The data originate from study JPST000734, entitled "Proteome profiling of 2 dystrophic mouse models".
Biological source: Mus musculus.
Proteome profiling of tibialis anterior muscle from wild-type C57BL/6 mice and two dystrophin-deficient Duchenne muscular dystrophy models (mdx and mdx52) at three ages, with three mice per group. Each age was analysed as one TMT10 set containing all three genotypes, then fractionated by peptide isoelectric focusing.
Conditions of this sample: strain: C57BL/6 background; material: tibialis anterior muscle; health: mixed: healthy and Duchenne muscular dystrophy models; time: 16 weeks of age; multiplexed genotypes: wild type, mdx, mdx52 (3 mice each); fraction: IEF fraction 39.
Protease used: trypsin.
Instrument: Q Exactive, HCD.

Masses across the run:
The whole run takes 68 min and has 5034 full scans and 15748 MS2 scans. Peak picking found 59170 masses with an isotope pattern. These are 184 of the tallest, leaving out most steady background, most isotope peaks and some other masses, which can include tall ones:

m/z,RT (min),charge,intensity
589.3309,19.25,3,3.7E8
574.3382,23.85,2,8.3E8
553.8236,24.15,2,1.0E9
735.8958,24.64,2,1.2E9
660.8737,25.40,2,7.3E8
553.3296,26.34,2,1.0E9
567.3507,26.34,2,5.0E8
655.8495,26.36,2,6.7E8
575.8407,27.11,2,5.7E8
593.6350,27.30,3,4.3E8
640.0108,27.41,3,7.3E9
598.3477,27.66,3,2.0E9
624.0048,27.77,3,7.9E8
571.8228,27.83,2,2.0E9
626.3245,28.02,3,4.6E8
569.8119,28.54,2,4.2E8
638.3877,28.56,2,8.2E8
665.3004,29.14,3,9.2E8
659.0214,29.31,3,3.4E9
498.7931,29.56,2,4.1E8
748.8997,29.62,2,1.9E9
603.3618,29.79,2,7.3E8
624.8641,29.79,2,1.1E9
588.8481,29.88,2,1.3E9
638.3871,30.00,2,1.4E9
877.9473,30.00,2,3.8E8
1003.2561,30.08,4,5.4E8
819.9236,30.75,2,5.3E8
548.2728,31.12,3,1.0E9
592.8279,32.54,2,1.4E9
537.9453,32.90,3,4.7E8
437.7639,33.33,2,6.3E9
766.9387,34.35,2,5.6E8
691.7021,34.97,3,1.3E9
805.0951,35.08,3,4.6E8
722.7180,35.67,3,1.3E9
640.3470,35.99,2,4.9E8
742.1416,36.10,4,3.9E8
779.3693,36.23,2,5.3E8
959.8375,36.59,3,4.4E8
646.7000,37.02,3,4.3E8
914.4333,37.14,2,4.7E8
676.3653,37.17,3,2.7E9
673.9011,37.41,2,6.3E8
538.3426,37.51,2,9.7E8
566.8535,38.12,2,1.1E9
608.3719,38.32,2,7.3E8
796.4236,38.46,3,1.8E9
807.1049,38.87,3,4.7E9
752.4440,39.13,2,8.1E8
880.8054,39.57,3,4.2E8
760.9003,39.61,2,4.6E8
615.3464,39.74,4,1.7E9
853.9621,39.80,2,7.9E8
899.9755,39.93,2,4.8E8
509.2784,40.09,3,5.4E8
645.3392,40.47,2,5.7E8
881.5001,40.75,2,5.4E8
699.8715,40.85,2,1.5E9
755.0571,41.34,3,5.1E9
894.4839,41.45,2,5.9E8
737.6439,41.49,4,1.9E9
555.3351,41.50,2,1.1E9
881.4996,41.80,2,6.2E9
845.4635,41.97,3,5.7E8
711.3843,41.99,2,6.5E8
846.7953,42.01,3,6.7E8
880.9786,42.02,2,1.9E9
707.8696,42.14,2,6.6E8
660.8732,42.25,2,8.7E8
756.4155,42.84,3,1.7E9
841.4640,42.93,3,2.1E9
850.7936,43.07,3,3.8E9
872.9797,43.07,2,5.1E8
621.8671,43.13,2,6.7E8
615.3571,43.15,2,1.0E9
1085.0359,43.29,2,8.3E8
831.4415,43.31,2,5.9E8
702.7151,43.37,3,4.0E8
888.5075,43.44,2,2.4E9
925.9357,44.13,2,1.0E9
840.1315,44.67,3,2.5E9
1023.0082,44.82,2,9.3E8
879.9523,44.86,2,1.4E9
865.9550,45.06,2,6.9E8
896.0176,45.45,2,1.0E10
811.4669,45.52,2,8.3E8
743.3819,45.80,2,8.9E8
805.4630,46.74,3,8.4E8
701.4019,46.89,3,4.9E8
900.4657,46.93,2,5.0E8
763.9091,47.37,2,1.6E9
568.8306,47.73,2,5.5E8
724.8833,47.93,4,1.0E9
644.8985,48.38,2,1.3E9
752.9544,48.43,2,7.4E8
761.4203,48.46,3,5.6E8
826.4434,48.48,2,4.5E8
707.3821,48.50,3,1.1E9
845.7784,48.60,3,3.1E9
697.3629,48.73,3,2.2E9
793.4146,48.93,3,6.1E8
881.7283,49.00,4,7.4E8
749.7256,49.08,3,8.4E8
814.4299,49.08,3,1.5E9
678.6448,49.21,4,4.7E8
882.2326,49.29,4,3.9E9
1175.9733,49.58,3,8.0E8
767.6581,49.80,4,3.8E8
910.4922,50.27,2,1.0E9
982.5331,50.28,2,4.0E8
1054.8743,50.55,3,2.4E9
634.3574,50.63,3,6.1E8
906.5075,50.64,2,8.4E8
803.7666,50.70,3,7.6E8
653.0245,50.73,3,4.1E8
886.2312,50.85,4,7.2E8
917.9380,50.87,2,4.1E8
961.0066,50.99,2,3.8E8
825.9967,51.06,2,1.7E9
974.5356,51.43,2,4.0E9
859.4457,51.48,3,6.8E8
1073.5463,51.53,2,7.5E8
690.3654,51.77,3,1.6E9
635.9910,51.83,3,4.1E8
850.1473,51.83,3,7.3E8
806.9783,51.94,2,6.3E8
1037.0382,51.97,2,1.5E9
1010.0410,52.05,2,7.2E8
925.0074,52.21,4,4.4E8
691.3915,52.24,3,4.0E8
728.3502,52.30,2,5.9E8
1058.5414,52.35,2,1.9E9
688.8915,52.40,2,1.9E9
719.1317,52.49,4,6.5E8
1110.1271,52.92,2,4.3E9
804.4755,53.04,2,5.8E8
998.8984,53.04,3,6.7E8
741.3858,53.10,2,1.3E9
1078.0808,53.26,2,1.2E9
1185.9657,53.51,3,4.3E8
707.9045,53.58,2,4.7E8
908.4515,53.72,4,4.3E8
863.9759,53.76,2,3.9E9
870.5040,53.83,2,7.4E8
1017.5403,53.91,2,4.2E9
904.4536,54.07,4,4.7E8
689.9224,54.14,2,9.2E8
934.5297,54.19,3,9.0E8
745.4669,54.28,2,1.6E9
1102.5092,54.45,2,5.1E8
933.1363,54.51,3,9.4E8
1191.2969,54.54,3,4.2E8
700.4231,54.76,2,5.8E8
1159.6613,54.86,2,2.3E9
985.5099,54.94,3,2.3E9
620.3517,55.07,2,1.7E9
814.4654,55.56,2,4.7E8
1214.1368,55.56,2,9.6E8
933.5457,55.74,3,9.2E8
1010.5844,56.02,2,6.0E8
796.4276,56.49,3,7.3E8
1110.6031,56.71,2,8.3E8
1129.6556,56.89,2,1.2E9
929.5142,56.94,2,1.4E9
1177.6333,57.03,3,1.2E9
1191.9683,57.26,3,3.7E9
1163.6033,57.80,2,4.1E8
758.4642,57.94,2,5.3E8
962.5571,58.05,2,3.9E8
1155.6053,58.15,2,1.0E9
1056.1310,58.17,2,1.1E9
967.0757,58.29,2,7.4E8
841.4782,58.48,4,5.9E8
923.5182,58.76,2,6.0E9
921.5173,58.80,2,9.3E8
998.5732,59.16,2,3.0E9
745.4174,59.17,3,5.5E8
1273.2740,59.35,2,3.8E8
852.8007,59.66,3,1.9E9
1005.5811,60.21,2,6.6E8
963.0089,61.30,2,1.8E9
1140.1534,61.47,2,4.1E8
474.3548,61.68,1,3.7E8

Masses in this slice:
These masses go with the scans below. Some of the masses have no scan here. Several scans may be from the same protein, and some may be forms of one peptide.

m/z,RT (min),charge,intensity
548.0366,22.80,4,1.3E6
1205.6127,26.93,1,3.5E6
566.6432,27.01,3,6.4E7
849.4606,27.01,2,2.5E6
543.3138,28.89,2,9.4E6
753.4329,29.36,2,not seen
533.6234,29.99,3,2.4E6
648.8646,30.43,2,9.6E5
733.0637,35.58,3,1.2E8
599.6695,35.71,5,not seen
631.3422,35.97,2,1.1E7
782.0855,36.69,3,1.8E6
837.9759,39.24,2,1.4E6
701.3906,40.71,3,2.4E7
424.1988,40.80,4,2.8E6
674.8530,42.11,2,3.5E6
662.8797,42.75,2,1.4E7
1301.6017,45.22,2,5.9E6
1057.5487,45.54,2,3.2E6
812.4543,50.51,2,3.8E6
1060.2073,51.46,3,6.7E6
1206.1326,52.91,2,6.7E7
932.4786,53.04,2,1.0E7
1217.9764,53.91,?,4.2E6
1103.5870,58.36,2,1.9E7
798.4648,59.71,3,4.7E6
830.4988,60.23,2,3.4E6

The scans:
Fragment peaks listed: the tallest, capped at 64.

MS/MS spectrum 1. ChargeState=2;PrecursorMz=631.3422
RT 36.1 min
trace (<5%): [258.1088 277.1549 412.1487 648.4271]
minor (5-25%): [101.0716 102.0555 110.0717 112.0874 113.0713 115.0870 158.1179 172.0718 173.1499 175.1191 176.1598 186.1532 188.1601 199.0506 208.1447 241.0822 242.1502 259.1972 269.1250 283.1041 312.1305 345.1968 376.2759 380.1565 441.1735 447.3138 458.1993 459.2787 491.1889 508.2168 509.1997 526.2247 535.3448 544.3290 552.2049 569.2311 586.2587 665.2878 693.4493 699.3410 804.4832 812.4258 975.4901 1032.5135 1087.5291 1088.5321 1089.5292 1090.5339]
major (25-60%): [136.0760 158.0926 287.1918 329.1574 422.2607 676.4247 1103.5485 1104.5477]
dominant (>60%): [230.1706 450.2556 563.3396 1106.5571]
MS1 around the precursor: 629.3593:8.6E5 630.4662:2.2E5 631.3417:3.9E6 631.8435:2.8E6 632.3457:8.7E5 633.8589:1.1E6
Labelled peaks: y1 = 175.12, y3 = 329.16, y4 = 458.20, y5 = 586.26, y6 = 699.34, y7 = 812.43, y8 = 975.49, b1 = 287.19, b2 = 450.26, b3 = 563.34, b4 = 676.42, b5 = 804.48, y1-NH3 = 158.09, y3-NH3 = 312.13, y4-NH3 = 441.17, y5-NH3 = 569.23, a1 = 259.20, a2 = 422.26, a3 = 535.34, a4 = 648.43, int(LQ) = 242.15, int(QE) = 258.11, int(YI) = 277.15, int(QED[Dehydrated]G) = 412.15, immonium Q = 101.07, immonium E = 102.06, immonium R-NH3 = 112.09, immonium Y = 136.08, intact tag = 230.17
Sequence: [TMT6plex]-GYILQED[Dehydrated]GR
ID confidence: probable
Protein: Fibrillin-1 (Fbn1, Q61554)

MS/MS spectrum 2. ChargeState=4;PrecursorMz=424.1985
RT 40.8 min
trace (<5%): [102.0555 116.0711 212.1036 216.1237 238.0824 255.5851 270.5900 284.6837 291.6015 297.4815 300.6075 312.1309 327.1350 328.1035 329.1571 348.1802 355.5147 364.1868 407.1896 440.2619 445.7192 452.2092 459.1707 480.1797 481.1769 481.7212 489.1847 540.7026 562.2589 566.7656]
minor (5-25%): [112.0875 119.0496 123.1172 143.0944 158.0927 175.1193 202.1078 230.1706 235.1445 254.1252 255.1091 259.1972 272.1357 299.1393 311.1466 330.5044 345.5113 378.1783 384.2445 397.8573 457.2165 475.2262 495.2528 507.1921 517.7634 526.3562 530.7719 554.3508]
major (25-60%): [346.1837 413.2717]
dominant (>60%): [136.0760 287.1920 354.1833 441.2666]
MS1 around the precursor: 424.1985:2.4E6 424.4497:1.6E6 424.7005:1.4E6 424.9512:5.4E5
Labelled peaks: y1 = 175.12, y3 = 346.18, y4 = 475.23, y5 = 562.26, y8^2+ = 489.18, b1 = 287.19, b2 = 384.24, b3 = 441.27, b4 = 554.35, y1-NH3 = 158.09, y2-NH3 = 272.14, y3-NH3 = 329.16, y4-H2O = 457.22, y8-H2O^2+ = 480.18, a1 = 259.20, a3 = 413.27, a4 = 526.36, int(YY-CO) = 299.14, int(YY) = 327.14, immonium E = 102.06, immonium R-NH3 = 112.09, immonium Y = 136.08, intact tag = 230.17
Sequence: [TMT6plex]-GPGLYYVDSEGNR + a calcium ion in place of two protons (+37.947 Da) (site open)
ID confidence: probable
Protein: Proteasome subunit beta type-5 (Psmb5, O55234)

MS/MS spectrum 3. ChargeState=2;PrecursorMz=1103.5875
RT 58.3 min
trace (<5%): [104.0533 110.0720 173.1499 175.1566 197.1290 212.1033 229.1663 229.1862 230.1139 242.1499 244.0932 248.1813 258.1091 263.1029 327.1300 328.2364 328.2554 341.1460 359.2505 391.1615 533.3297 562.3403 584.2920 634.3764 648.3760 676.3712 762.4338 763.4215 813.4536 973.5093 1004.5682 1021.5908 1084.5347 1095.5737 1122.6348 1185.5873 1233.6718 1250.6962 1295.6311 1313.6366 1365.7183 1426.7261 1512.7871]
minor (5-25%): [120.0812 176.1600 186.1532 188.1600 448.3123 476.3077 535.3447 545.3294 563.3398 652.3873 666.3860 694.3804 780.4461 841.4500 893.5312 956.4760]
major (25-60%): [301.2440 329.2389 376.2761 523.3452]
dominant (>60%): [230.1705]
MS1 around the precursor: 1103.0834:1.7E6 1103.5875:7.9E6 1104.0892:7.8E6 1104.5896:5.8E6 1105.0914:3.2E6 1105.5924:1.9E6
Labelled peaks: y1 = 376.28, y2 = 523.35, y3 = 652.39, y4 = 780.45, y5 = 893.53, y6 = 1021.59, y7 = 1122.63, y8 = 1250.70, y9 = 1365.72, y10 = 1512.79, b1 = 329.24, b2 = 476.31, b3 = 563.34, b4 = 694.38, b5 = 841.45, b6 = 956.48, b7 = 1084.53, b8 = 1185.59, b9 = 1313.64, b10 = 1426.73, y1-NH3 = 359.25, y3-H2O = 634.38, y4-H2O = 762.43, y4-NH3 = 763.42, y6-NH3 = 1004.57, y8-NH3 = 1233.67, b3-H2O = 545.33, b4-H2O = 676.37, b9-H2O = 1295.63, a1 = 301.24, a2 = 448.31, a3 = 535.34, a4 = 666.39, a5 = 813.45, int(QT-H2O) = 212.10, int(QT) = 230.11, int(QI) = 242.15, int(DQ) = 244.09, int(QE) = 258.11, int(FD) = 263.10, int(FDQ) = 391.16, immonium M = 104.05, immonium F = 120.08, intact tag = 230.17
Sequence: [TMT6plex]-VFSMFDQTQIQEFK[TMT6plex]
ID confidence: secure
Protein: Myosin regulatory light chain 11 (Myl11, P97457)

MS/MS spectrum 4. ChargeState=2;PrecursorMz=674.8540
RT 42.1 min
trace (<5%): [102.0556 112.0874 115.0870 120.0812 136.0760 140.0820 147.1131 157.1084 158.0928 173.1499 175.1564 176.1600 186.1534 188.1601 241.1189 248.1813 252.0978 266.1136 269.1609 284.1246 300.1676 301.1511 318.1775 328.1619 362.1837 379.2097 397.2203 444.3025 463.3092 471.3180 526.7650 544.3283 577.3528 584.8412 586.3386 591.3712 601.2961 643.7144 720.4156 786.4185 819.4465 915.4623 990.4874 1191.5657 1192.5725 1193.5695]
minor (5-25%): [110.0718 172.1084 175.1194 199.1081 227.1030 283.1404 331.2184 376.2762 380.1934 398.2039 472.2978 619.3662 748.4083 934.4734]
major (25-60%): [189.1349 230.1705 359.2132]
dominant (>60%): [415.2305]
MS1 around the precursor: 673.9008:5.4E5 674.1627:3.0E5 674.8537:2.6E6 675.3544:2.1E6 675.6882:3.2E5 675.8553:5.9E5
Labelled peaks: y1 = 175.12, y2 = 318.18, y3 = 415.23, y5 = 601.30, y5^2+ = 301.15, y8 = 990.49, b1 = 359.21, b2 = 472.30, b3 = 619.37, b4 = 748.41, b5 = 819.45, b6 = 934.47, y1-H2O = 157.11, y1-NH3 = 158.09, y2-H2O = 300.17, y3-H2O = 397.22, y3-NH3 = 398.20, a1 = 331.22, a2 = 444.30, a3 = 591.37, a4 = 720.42, int(PE[Methyl]) = 241.12, int(ADP) = 284.12, immonium E = 102.06, immonium R-NH3 = 112.09, immonium F = 120.08, intact tag = 230.17
Sequence: [TMT6plex]-ELFEADPE[Methyl]R
ID confidence: probable
Protein: Glucose-6-phosphate isomerase (Gpi, P06745)

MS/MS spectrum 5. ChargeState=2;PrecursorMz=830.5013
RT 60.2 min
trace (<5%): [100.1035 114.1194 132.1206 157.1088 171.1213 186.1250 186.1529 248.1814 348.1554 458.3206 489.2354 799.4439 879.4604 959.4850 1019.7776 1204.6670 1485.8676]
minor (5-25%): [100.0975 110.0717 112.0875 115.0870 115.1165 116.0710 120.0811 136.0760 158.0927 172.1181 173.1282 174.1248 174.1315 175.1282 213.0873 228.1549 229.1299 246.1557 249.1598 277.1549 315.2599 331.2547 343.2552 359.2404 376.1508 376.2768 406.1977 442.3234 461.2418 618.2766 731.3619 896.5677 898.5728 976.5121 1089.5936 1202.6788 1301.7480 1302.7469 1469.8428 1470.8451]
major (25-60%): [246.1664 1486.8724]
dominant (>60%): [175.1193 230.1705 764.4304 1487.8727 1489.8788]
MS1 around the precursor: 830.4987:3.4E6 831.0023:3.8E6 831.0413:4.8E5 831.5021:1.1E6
Labelled peaks: none
Sequence: no confident match

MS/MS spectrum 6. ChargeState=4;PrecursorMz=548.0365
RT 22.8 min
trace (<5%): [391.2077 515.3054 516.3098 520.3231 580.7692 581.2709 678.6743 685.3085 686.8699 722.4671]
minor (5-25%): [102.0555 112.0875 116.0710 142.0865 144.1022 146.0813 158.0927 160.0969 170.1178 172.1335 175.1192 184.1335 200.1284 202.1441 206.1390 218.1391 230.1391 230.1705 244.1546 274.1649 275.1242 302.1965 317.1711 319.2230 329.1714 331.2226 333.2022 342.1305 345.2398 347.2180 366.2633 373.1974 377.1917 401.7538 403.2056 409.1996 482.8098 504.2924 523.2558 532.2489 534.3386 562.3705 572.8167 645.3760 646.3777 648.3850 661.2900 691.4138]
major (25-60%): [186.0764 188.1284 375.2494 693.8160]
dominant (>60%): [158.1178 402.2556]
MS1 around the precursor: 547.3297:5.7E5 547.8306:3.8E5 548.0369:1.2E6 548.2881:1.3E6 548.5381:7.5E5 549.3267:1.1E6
Labelled peaks: y1 = 175.12, y4 = 403.21, y5 = 532.25, y6 = 661.29, y7^2+ = 409.20, y9^2+ = 523.26, y10^2+ = 580.77, y12^2+ = 693.82, b3^2+ = 402.26, b5^2+ = 515.31, b6^2+ = 572.82, b8^2+ = 686.87, y1-NH3 = 158.09, y12-NH3^2+ = 685.31, int(DPE) = 342.13, immonium E = 102.06, immonium R-NH3 = 112.09, intact tag = 230.17, y10^2+ iso1 = 581.27
Sequence: [TMT6plex]-TK[TMT6plex]DPEDLDREEGNGR
ID confidence: secure
Protein: Nexilin (Nexn, Q7TPW1)

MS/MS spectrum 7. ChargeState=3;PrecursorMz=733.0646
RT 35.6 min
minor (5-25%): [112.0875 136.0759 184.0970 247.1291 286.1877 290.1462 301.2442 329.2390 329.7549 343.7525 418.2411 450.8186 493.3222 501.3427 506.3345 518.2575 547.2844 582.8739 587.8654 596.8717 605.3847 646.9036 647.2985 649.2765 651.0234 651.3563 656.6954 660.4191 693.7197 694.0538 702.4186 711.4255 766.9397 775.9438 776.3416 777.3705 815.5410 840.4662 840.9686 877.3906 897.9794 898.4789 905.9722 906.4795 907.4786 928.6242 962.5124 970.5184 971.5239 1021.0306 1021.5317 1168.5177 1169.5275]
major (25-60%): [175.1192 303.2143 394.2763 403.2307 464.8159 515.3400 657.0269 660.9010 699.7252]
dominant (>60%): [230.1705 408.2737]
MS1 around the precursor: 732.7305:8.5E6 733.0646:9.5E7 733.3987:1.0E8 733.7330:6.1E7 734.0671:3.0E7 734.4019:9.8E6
Labelled peaks: y1 = 175.12, y2 = 290.15, y3 = 403.23, y4 = 518.26, y5 = 647.30, b8^2+ = 775.94, b9^2+ = 840.47, b10^2+ = 897.98, b8-H2O^2+ = 766.94, immonium R-NH3 = 112.09, intact tag = 230.17, b9^2+ iso1 = 840.97, b10^2+ iso1 = 898.48
Sequence: [TMT6plex]-TPGK[TMT6plex]TK[TMT6plex]DPEDLDR, carrying a calcium ion in place of two protons (+37.947 Da) at an undetermined site
ID confidence: uncertain
Protein: Nexilin (Nexn, Q7TPW1), if the peptide is right

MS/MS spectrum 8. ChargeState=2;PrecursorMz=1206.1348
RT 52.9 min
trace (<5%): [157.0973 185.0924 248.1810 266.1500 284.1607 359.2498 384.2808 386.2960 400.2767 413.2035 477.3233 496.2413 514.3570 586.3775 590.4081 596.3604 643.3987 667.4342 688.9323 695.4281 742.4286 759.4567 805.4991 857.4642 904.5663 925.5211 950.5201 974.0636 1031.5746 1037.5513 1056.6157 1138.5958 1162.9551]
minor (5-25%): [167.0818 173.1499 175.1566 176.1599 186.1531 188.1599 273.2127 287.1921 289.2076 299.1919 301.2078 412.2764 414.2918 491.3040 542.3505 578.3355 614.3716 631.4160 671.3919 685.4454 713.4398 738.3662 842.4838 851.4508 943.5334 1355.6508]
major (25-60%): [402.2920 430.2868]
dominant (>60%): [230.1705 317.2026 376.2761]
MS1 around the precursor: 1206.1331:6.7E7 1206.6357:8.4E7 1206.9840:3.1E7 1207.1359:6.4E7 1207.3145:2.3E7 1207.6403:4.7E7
Labelled peaks: y1 = 376.28, y2 = 491.30, y3 = 578.34, y4 = 738.37, y5 = 851.45, y6 = 950.52, y7 = 1037.55, y8 = 1138.60, y10 = 1355.65, b1 = 317.20, b2 = 430.29, b4 = 614.37, b5 = 713.44, b6 = 842.48, b7 = 943.53, b8 = 1056.62, y1-NH3 = 359.25, b2-H2O = 412.28, b4-H2O = 596.36, b5-H2O = 695.43, b7-H2O = 925.52, a1 = 289.21, a2 = 402.29, a4 = 586.38, a5 = 685.45, int(PS-CO) = 157.10, int(PS-H2O) = 167.08, int(PS) = 185.09, int(PSV-H2O) = 266.15, int(PSV) = 284.16, int(PSVE) = 413.20, intact tag = 230.17
Sequence: [TMT6plex]-SLPSVETLGC[Carbamidomethyl]TSVIC[Carbamidomethyl]SDK[TMT6plex]
ID confidence: secure
Protein: Sarcoplasmic/endoplasmic reticulum calcium ATPase 1 (Atp2a1, Q8R429) (or a close relative)

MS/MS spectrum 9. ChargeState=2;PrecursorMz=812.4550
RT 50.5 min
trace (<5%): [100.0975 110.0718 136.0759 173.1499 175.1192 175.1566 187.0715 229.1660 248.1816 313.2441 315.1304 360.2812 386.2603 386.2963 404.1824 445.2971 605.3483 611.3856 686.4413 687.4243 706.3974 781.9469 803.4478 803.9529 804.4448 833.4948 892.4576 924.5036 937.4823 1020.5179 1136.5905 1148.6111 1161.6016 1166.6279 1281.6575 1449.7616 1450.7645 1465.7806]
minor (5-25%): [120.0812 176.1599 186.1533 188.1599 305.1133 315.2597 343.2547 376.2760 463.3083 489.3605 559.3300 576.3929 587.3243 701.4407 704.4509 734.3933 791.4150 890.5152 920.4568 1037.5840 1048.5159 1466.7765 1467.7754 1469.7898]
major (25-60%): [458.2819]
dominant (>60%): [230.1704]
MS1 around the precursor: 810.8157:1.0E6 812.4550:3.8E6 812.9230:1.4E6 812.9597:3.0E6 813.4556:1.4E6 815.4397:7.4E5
Labelled peaks: y1 = 376.28, y2 = 463.31, y3 = 576.39, y4 = 704.45, y5 = 833.49, y6 = 890.52, y7 = 1037.58, y8 = 1166.63, y9 = 1281.66, b1 = 343.25, b2 = 458.28, b3 = 587.32, b4 = 734.39, b5 = 791.42, b6 = 920.46, b7 = 1048.52, b8 = 1161.60, y2-H2O = 445.30, y4-H2O = 686.44, y4-NH3 = 687.42, y8-H2O = 1148.61, a1 = 315.26, a3 = 559.33, a4 = 706.40, a6 = 892.46, a7 = 1020.52, parent-H2O^2+ = 803.45, int(GE) = 187.07, int(GEQ) = 315.13, immonium F = 120.08, intact tag = 230.17, parent-H2O^2+ iso1 = 803.95
Sequence: [TMT6plex]-LDEFGEQLSK[TMT6plex]
ID confidence: secure
Protein: Sarcoplasmic/endoplasmic reticulum calcium ATPase 1 (Atp2a1, Q8R429) (or a close relative)

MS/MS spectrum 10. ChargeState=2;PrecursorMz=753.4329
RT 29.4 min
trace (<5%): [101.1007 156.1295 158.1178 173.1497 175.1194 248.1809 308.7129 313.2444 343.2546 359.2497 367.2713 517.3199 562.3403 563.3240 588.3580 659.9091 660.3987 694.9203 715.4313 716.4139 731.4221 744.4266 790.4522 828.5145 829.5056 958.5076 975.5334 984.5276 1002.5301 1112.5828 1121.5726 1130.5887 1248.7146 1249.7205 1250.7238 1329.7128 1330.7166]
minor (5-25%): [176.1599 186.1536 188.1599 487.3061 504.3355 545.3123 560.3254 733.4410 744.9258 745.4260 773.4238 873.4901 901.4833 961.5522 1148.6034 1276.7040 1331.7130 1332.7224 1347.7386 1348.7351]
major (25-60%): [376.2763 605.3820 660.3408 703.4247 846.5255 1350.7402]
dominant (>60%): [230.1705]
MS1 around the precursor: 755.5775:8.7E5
Labelled peaks: y1 = 376.28, y2 = 504.34, y3 = 605.38, y4 = 733.44, y5 = 846.53, y6 = 961.55, b2 = 545.31, b3 = 660.34, b4 = 773.42, b5 = 901.48, b6 = 1002.53, b7 = 1130.59, y1-NH3 = 359.25, y2-NH3 = 487.31, y3-NH3 = 588.36, y4-H2O = 715.43, y4-NH3 = 716.41, y5-H2O = 828.51, y5-NH3 = 829.51, b6-H2O = 984.53, b7-H2O = 1112.58, a2 = 517.32, a4 = 745.43, a5 = 873.49, parent-H2O^2+ = 744.43, parent-NH3^2+ = 744.93, intact tag = 230.17
Sequence: [TMT6plex]-SK[Succinyl]DLQTQK[TMT6plex]
ID confidence: probable
Protein: Laminin subunit alpha-2 (Lama2, Q60675)

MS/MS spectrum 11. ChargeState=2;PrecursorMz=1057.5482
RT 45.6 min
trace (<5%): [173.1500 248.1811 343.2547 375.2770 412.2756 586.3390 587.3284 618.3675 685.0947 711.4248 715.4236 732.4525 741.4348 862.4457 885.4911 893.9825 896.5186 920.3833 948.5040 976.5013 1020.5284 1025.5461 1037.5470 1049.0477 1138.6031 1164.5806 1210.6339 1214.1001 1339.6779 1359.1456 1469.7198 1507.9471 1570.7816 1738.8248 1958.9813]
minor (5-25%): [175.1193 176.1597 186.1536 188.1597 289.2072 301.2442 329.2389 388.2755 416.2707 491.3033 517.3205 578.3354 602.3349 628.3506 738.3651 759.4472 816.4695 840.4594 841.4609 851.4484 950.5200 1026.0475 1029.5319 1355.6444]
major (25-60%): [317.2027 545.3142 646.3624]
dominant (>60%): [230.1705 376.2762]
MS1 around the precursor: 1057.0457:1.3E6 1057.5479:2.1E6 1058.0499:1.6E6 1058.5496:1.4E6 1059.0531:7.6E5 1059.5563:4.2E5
Compared with scan 8, this peptide measures about 297.17 Da lighter. The peaks in common include that scan's y2, y3, y4, y5, y6, y7, y8 and y10. Moved by the same mass: that scan's b5 to 416.27 (b2 here), b6 to 545.31 (b3 here), b7 to 646.36 (b4 here), b8 to 759.45 (b5 here).
Labelled peaks: y1 = 376.28, y2 = 491.30, y3 = 578.34, y4 = 738.37, y5 = 851.45, y6 = 950.52, y7 = 1037.55, y8 = 1138.60, y10 = 1355.64, b1 = 317.20, b2 = 416.27, b3 = 545.31, b4 = 646.36, b5 = 759.45, b6 = 816.47, b7 = 976.50, b9 = 1164.58, b14 = 1738.82, y7-NH3 = 1020.53, b4-H2O = 628.35, b5-H2O = 741.43, a1 = 289.21, a2 = 388.28, a3 = 517.32, a4 = 618.37, a7 = 948.50, intact tag = 230.17
Sequence: [TMT6plex]-SVETLGC[Carbamidomethyl]TSVIC[Carbamidomethyl]SDK[TMT6plex]
ID confidence: secure
Protein: Sarcoplasmic/endoplasmic reticulum calcium ATPase 1 (Atp2a1, Q8R429) (or a close relative)

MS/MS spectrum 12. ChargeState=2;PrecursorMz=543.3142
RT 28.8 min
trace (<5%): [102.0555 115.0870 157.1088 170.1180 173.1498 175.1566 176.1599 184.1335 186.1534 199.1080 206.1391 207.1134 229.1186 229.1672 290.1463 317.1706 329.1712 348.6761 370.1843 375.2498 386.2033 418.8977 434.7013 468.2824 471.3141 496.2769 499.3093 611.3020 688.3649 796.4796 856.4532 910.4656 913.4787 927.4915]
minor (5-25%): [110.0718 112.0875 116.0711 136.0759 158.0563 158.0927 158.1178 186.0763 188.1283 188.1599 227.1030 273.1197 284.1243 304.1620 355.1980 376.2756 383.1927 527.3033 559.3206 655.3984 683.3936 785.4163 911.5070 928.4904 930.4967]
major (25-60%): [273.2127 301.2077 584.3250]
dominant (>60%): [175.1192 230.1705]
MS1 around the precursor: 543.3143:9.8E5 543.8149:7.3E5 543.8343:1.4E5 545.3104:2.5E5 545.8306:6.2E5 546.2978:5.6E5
Labelled peaks: y1 = 175.12, y2 = 290.15, y5 = 559.32, y6 = 688.36, y7 = 785.42, b1 = 301.21, b3 = 527.30, b4 = 584.33, b5 = 683.39, b6 = 796.48, b7 = 911.51, y1-H2O = 157.11, y1-NH3 = 158.09, y2-NH3 = 273.12, y3-NH3 = 386.20, a1 = 273.21, a3 = 499.31, a5 = 655.40, int(PE-CO) = 199.11, int(PE) = 227.10, int(ID) = 229.12, int(PEG) = 284.12, int(PEGV) = 383.19, int(PEGVI) = 496.28, int(PEGVID) = 611.30, immonium E = 102.06, immonium R-NH3 = 112.09, intact tag = 230.17
Sequence: [TMT6plex]-APEGVIDR
ID confidence: secure
Protein: Sarcoplasmic/endoplasmic reticulum calcium ATPase 1 (Atp2a1, Q8R429) (or a close relative)

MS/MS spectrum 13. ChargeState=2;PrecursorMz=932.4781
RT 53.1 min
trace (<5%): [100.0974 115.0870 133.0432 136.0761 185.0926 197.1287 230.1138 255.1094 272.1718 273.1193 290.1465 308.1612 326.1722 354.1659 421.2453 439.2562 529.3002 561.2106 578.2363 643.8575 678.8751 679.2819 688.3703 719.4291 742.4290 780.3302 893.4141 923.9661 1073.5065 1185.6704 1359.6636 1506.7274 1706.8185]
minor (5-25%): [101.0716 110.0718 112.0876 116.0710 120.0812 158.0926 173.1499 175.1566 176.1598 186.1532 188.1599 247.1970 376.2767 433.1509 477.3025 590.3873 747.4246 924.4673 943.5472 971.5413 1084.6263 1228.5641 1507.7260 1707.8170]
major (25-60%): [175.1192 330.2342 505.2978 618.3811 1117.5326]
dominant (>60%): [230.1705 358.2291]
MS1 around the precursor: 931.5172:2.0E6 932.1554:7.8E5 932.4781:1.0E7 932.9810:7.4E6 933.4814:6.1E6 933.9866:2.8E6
Labelled peaks: y1 = 175.12, y2 = 290.15, y4 = 578.24, y5 = 679.28, y6 = 780.33, y7 = 893.41, y9 = 1117.53, y11 = 1359.66, y12 = 1506.73, b1 = 358.23, b2 = 505.30, b3 = 618.38, b4 = 747.42, b6 = 971.54, b7 = 1084.63, b8 = 1185.67, y1-NH3 = 158.09, y2-NH3 = 273.12, y3-NH3 = 433.15, y4-NH3 = 561.21, y10-H2O = 1228.56, a1 = 330.23, a2 = 477.30, a3 = 590.39, a4 = 719.43, a6 = 943.55, parent-NH3^2+ = 923.97, int(TQ) = 230.11, int(LEE[Dehydrated]) = 354.17, int(E[Dehydrated]LLT) = 439.26, immonium Q = 101.07, immonium R-NH3 = 112.09, immonium F = 120.08, immonium C(cam) = 133.04, intact tag = 230.17, y12 iso1 = 1507.73
Sequence: [TMT6plex]-QFLEE[Dehydrated]LLTTQC[Carbamidomethyl]DR
ID confidence: probable
Protein: Myosin regulatory light chain 11 (Myl11, P97457)

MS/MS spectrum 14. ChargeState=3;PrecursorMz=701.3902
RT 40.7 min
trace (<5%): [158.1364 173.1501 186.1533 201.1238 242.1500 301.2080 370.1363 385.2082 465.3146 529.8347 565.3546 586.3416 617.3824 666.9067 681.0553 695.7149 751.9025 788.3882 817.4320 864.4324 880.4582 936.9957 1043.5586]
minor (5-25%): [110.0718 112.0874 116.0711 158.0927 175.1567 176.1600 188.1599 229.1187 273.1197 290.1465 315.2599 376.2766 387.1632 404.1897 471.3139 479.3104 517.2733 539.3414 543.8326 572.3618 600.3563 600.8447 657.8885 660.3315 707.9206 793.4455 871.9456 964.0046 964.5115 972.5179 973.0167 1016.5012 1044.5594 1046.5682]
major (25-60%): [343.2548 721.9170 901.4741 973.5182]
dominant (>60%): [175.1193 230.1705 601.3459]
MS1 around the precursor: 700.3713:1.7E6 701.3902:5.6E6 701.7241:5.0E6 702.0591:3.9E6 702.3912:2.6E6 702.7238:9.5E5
Labelled peaks: y1 = 175.12, y2 = 290.15, y3 = 404.19, y4 = 517.27, y5 = 660.33, y6 = 788.39, y7 = 901.47, y8 = 1016.50, y10^2+ = 751.90, y12^2+ = 880.46, b1 = 343.25, b2 = 471.31, b3 = 600.36, b4^2+ = 479.31, b5^2+ = 543.83, b6^2+ = 601.35, b7^2+ = 657.89, b8^2+ = 721.92, b9^2+ = 793.45, y1-NH3 = 158.09, y2-NH3 = 273.12, y3-NH3 = 387.16, y12-NH3^2+ = 871.95, a1 = 315.26, a3 = 572.36, parent-NH3^3+ = 695.71, int(DL-CO) = 201.12, int(DL) = 229.12, int(LQ) = 242.15, int(LQE[Methyl]) = 385.21, immonium R-NH3 = 112.09, intact tag = 230.17
Sequence: [TMT6plex]-LQEK[TMT6plex]EDLQE[Methyl]LNDR
ID confidence: probable
Protein: Prelamin-A/C (Lmna, P48678)

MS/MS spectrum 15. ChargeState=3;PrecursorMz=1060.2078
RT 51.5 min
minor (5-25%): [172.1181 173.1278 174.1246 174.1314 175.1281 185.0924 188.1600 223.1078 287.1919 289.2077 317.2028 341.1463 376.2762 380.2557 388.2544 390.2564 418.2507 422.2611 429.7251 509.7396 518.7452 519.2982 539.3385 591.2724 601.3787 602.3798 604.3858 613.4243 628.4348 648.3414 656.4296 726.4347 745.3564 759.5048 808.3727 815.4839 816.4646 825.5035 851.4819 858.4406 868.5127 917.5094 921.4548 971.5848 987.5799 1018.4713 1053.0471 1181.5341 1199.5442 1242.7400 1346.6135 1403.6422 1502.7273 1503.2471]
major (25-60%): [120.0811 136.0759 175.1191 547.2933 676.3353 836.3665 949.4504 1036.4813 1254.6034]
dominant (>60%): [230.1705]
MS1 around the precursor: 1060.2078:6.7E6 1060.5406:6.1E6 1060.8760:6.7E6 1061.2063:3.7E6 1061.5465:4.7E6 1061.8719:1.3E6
Labelled peaks: none
Sequence: no peptide assigned

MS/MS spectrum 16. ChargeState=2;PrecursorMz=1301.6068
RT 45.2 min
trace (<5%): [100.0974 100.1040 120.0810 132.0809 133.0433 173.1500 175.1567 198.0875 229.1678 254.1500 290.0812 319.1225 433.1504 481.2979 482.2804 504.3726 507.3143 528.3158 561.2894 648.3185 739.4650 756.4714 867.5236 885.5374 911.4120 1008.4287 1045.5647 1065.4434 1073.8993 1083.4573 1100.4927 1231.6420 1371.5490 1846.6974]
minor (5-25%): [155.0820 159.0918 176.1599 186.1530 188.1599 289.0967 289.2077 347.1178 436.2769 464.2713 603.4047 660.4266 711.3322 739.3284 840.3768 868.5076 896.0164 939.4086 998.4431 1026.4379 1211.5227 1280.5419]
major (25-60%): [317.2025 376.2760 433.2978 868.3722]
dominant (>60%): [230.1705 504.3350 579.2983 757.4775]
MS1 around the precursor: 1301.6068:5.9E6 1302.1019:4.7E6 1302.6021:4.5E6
Labelled peaks: y1 = 376.28, y2 = 433.30, y3 = 504.34, y4 = 603.40, y5 = 660.43, y6 = 757.48, y7 = 885.54, y8 = 1045.56, y9 = 1231.64, b1 = 317.20, b2 = 464.27, b3 = 579.30, b4 = 739.33, b5 = 868.37, b6 = 939.41, b7 = 1026.44, b8 = 1083.46, b9 = 1211.52, b10 = 1371.55, y7-NH3 = 868.51, b3-H2O = 561.29, b7-H2O = 1008.43, b8-H2O = 1065.44, a1 = 289.21, a2 = 436.28, a4 = 711.33, a5 = 840.38, a6 = 911.41, a7 = 998.44, int(PG) = 155.08, int(PGV) = 254.15, int(QC[Carbamidomethyl]) = 289.10, int(C[Carbamidomethyl]E) = 290.08, int(C[Carbamidomethyl]W-CO) = 319.12, int(C[Carbamidomethyl]W) = 347.12, int(SGQC[Carbamidomethyl]) = 433.15, immonium F = 120.08, immonium C(cam) = 133.04, immonium W = 159.09, intact tag = 230.17
Sequence: [TMT6plex]-SFDC[Carbamidomethyl]EASGQC[Carbamidomethyl]WC[Carbamidomethyl]QPGVAGK[TMT6plex]
ID confidence: secure
Protein: Laminin subunit alpha-2 (Lama2, Q60675)

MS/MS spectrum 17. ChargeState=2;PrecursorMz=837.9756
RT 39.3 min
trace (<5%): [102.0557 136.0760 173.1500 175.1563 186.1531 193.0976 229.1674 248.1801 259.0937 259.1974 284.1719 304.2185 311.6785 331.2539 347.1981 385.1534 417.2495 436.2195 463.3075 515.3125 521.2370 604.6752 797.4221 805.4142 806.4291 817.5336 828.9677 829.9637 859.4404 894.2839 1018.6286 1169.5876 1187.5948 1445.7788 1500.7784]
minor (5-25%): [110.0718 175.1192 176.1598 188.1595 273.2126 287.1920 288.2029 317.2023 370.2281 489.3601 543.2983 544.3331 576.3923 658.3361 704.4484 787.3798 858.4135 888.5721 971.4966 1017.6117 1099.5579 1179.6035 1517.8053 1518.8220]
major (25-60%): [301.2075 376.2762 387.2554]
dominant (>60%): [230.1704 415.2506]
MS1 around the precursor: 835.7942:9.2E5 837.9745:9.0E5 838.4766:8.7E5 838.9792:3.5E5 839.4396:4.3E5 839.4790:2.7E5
Labelled peaks: y1 = 376.28, y2 = 489.36, y3 = 576.39, y4 = 704.45, y5 = 817.53, y6 = 888.57, y7 = 1017.61, b1 = 287.19, b2 = 415.25, b4 = 658.34, b5 = 787.38, b6 = 858.41, b7 = 971.50, b8 = 1099.56, a1 = 259.20, a2 = 387.26, a3 = 515.31, parent-H2O^2+ = 828.97, immonium E = 102.06, intact tag = 230.17
Sequence: [TMT6plex]-GQQDEALQSLK[TMT6plex]
ID confidence: secure
Protein: Antiviral innate immune response effector IFIT1 (Ifit1, Q64282)

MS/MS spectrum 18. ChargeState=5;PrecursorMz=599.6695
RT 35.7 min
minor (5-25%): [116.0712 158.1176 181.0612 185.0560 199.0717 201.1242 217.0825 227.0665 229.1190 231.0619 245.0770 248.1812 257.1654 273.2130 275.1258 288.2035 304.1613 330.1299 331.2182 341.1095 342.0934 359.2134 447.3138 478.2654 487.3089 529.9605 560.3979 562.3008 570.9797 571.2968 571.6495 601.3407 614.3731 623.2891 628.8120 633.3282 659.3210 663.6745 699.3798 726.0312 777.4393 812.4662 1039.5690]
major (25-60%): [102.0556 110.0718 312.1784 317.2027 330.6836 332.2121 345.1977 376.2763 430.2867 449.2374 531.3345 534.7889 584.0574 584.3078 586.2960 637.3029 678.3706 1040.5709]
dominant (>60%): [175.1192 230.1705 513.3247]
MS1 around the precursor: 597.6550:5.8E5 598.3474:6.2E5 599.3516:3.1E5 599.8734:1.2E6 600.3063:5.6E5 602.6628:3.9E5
Labelled peaks: y1 = 175.12, y2 = 312.18, y3 = 449.24, y4 = 586.30, y5 = 699.38, y6 = 812.47, y7^2+ = 478.27, y9^2+ = 571.30, y10^2+ = 628.81, b1 = 317.20, b2 = 430.29, b3 = 531.33, b4 = 678.37, b5 = 777.44, b3-H2O = 513.32, b4-CH4SO = 614.37, int(GEE[Methyl]) = 330.13, immonium E = 102.06, immonium H = 110.07, intact tag = 230.17
Sequence: [TMT6plex]-SLTM[Oxidation]VEDNEDDDEDGEE[Methyl]LLHHHR
ID confidence: favoured
Close rivals: [TMT6plex]-SLTM[Oxidation]VEDNEDDDEDGE[Methyl]ELLHHHR [outside chance]
Protein: Prelamin-A/C (Lmna, P48678)

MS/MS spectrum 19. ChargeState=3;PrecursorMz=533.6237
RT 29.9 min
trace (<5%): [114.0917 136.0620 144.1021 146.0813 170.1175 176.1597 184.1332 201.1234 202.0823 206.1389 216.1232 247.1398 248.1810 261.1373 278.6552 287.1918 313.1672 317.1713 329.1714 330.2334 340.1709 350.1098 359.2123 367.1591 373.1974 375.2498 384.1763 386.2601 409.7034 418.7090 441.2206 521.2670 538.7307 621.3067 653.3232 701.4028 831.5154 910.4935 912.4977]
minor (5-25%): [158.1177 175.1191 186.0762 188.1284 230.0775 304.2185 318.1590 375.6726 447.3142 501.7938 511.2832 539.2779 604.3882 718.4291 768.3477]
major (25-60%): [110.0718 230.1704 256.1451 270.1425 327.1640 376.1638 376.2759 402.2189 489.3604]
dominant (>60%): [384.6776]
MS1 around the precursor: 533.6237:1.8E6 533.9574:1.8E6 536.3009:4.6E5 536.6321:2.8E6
Labelled peaks: y1 = 376.28, y2 = 489.36, y3 = 604.39, y4 = 718.43, y5 = 831.52, b1 = 287.19, b2 = 402.22, b3 = 539.28, b3^2+ = 270.14, b4 = 653.32, b4^2+ = 327.16, b5 = 768.35, b5^2+ = 384.68, b6^2+ = 441.22, y4-NH3 = 701.40, b3-H2O = 521.27, b3-H2O^2+ = 261.14, b4-H2O^2+ = 318.16, b5-H2O^2+ = 375.67, b5-NH3^2+ = 376.16, a3 = 511.28, int(ND-CO) = 202.08, int(ND) = 230.08, immonium H = 110.07, intact tag = 230.17
Sequence: [TMT6plex]-GN[Deamidated]HNDLNDLK[TMT6plex]
ID confidence: secure
Protein: Laminin subunit alpha-2 (Lama2, Q60675)

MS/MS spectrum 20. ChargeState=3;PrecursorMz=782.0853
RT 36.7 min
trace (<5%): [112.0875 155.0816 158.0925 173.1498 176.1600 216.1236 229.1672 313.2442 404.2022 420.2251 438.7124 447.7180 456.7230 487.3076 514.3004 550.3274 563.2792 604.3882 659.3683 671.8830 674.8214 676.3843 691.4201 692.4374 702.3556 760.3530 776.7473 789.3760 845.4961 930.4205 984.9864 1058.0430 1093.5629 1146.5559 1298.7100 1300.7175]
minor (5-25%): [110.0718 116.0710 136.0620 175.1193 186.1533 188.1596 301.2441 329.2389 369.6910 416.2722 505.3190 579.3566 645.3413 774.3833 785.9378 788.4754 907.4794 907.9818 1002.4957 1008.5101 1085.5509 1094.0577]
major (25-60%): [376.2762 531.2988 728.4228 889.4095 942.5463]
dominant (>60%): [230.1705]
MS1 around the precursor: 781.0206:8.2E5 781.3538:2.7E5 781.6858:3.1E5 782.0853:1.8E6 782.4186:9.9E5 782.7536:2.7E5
Labelled peaks: y1 = 376.28, y2 = 505.32, y3 = 604.39, y4 = 691.42, y5 = 788.48, y6 = 845.50, y7 = 942.55, y10^2+ = 671.88, y11^2+ = 728.42, y12^2+ = 785.94, y14^2+ = 907.48, y16^2+ = 1008.51, b1 = 329.24, b2 = 416.27, b3 = 531.30, b4 = 645.34, b5 = 774.38, b6 = 889.41, b7 = 1002.50, b16^2+ = 984.99, y2-H2O = 487.31, a1 = 301.24, int(PG) = 155.08, int(LE[Methyl]TR) = 514.30, immonium R-NH3 = 112.09, intact tag = 230.17, y14^2+ iso1 = 907.98
Sequence: [TMT6plex]-VSDNEDLE[Methyl]TRPGPSVEK[TMT6plex]
ID confidence: favoured
Close rivals: [TMT6plex]-VSDNEDLETR[Methyl]PGPSVEK[TMT6plex] [outside chance]
Protein: Cardiomyopathy-associated protein 5 (Cmya5, Q70KF4)

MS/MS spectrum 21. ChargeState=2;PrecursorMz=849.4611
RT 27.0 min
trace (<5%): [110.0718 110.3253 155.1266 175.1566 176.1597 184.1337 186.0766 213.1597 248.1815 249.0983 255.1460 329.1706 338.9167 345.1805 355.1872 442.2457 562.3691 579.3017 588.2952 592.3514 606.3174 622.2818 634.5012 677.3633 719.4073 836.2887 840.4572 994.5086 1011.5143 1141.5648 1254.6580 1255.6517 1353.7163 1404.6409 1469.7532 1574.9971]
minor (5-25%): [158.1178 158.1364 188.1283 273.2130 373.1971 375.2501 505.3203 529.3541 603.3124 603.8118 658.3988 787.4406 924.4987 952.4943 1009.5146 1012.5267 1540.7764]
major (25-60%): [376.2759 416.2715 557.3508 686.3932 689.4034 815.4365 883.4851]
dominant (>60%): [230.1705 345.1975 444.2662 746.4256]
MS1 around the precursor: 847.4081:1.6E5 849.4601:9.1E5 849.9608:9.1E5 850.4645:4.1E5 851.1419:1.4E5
Labelled peaks: y1 = 376.28, y2 = 505.32, y3 = 592.35, y4 = 689.40, y5 = 746.43, y6 = 883.49, y6^2+ = 442.25, y7 = 1012.53, y8 = 1141.56, y9 = 1254.66, y10 = 1353.72, y10^2+ = 677.36, b1 = 345.20, b2 = 444.27, b3 = 557.35, b4 = 686.39, b5 = 815.44, b6 = 952.49, b7 = 1009.51, y7-H2O = 994.51, b9-H2O^2+ = 588.30, a2 = 416.27, a3 = 529.35, a4 = 658.40, a5 = 787.44, a6 = 924.50, parent-H2O^2+ = 840.46, int(VI) = 213.16, immonium H = 110.07, intact tag = 230.17, y9 iso1 = 1255.65
Sequence: [TMT6plex]-DVIEEHGPSEK[TMT6plex]
ID confidence: secure
Protein: RNA-binding protein FXR1 (Fxr1, Q61584)

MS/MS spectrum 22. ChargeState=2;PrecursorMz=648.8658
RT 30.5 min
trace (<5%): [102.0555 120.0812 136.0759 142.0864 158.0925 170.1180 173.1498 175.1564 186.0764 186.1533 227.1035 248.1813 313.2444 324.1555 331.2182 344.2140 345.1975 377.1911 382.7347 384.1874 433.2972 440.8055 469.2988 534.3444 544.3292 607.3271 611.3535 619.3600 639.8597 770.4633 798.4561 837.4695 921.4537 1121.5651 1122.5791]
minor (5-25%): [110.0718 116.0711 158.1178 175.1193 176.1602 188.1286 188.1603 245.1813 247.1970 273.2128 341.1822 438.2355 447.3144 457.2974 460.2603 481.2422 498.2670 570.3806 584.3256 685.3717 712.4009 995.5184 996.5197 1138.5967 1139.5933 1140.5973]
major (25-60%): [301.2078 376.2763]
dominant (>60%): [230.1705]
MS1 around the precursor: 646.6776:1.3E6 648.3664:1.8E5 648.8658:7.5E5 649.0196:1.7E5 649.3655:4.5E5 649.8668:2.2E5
Labelled peaks: y1 = 376.28, y3 = 619.36, y5 = 837.47, b1 = 331.22, b2 = 460.26, b3 = 607.33, b6 = 921.45, parent-H2O^2+ = 639.86, immonium E = 102.06, immonium F = 120.08, intact tag = 230.17
Sequence: [TMT6plex]-TEFAQDK[TMT6plex]
ID confidence: probable
Protein: tRNA (adenine(58)-N(1))-methyltransferase non-catalytic subunit TRM6 (Trmt6, Q8CE96)

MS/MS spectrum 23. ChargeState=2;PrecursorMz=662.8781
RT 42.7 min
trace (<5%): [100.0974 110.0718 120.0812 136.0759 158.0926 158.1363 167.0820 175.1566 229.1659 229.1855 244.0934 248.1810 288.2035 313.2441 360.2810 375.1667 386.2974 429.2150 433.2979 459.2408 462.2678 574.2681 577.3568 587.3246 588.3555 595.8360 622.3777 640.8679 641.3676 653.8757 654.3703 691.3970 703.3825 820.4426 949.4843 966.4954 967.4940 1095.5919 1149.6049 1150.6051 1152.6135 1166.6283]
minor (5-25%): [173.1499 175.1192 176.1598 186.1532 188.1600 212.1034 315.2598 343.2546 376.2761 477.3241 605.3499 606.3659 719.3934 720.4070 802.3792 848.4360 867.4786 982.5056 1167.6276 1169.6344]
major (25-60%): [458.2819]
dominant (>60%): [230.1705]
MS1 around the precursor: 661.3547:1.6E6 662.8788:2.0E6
Labelled peaks: y1 = 376.28, y2 = 477.32, y3 = 606.37, y4 = 720.41, y5 = 867.48, y6 = 982.51, b1 = 343.25, b2 = 458.28, b3 = 605.35, b4 = 719.39, b5 = 848.44, b6 = 949.48, y3-H2O = 588.36, y4-NH3 = 703.38, a1 = 315.26, a3 = 577.36, a4 = 691.40, a5 = 820.44, parent-H2O^2+ = 653.88, parent-NH3^2+ = 654.37, int(NE) = 244.09, immonium F = 120.08, intact tag = 230.17
Sequence: [TMT6plex]-LDFNETK[TMT6plex]
ID confidence: secure
Protein: Sarcoplasmic/endoplasmic reticulum calcium ATPase 1 (Atp2a1, Q8R429)

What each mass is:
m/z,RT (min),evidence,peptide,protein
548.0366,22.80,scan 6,[TMT6plex]-TK[TMT6plex]DPEDLDREEGNGR,Nexn
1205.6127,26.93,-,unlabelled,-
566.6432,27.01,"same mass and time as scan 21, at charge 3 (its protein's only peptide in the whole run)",[TMT6plex]-DVIEEHGPSEK[TMT6plex],Fxr1 (rests on one peptide)
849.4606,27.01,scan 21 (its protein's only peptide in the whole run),[TMT6plex]-DVIEEHGPSEK[TMT6plex],Fxr1 (rests on one peptide)
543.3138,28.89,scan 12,[TMT6plex]-APEGVIDR,Atp2a1 (or a close relative)
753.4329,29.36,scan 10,[TMT6plex]-SK[Succinyl]DLQTQK[TMT6plex],Lama2
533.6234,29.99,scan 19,[TMT6plex]-GN[Deamidated]HNDLNDLK[TMT6plex],Lama2
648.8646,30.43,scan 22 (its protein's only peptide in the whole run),[TMT6plex]-TEFAQDK[TMT6plex],Trmt6 (rests on one peptide)
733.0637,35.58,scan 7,"[TMT6plex]-TPGK[TMT6plex]TK[TMT6plex]DPEDLDR and a calcium ion in place of two protons (+37.947 Da), position not fixed by the fragments (only a guess)","Nexn, if the peptide is right"
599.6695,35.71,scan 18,[TMT6plex]-SLTM[Oxidation]VEDNEDDDEDGEE[Methyl]LLHHHR (site uncertain),Lmna
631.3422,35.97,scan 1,[TMT6plex]-GYILQED[Dehydrated]GR,Fbn1
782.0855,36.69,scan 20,[TMT6plex]-VSDNEDLE[Methyl]TRPGPSVEK[TMT6plex] (site uncertain),Cmya5
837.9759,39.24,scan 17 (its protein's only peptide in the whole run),[TMT6plex]-GQQDEALQSLK[TMT6plex],Ifit1 (rests on one peptide)
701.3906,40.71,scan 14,[TMT6plex]-LQEK[TMT6plex]EDLQE[Methyl]LNDR,Lmna
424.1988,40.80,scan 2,[TMT6plex]-GPGLYYVDSEGNR with a calcium ion in place of two protons (+37.947 Da) (unlocalised),Psmb5
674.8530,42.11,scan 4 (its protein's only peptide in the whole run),[TMT6plex]-ELFEADPE[Methyl]R,Gpi (rests on one peptide)
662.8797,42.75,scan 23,[TMT6plex]-LDFNETK[TMT6plex],Atp2a1
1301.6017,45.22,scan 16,[TMT6plex]-SFDC[Carbamidomethyl]EASGQC[Carbamidomethyl]WC[Carbamidomethyl]QPGVAGK[TMT6plex],Lama2
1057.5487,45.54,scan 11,[TMT6plex]-SVETLGC[Carbamidomethyl]TSVIC[Carbamidomethyl]SDK[TMT6plex],Atp2a1 (or a close relative)
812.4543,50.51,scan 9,[TMT6plex]-LDEFGEQLSK[TMT6plex],Atp2a1 (or a close relative)
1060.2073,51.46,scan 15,unlabelled,-
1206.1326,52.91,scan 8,[TMT6plex]-SLPSVETLGC[Carbamidomethyl]TSVIC[Carbamidomethyl]SDK[TMT6plex],Atp2a1 (or a close relative)
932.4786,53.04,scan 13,[TMT6plex]-QFLEE[Dehydrated]LLTTQC[Carbamidomethyl]DR,Myl11
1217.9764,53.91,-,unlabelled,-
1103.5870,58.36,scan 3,[TMT6plex]-VFSMFDQTQIQEFK[TMT6plex],Myl11
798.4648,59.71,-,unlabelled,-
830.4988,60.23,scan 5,unlabelled,-

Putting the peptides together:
- Scans 3 and 13: 2 peptides of Myosin regulatory light chain 11 (Myl11, P97457). These scans cover residues 18-31 and 118-130 of its 169 residues.
- Scans 8, 9, 11, 12 and 23: 5 peptides of Sarcoplasmic/endoplasmic reticulum calcium ATPase 1 (Atp2a1, Q8R429). These scans cover residues 253-262, 335-352, 425-431 and 517-524 of its 994 residues. 4 of the peptides could also come from a close relative.
- Scans 10, 16 and 19: 3 peptides of Laminin subunit alpha-2 (Lama2, Q60675). These scans cover residues 972-990, 1726-1733 and 1986-1995 of its 3118 residues.
- Scans 14 and 18: 2 peptides of Prelamin-A/C (Lmna, P48678). These scans cover residues 29-41 and 546-568 of its 665 residues.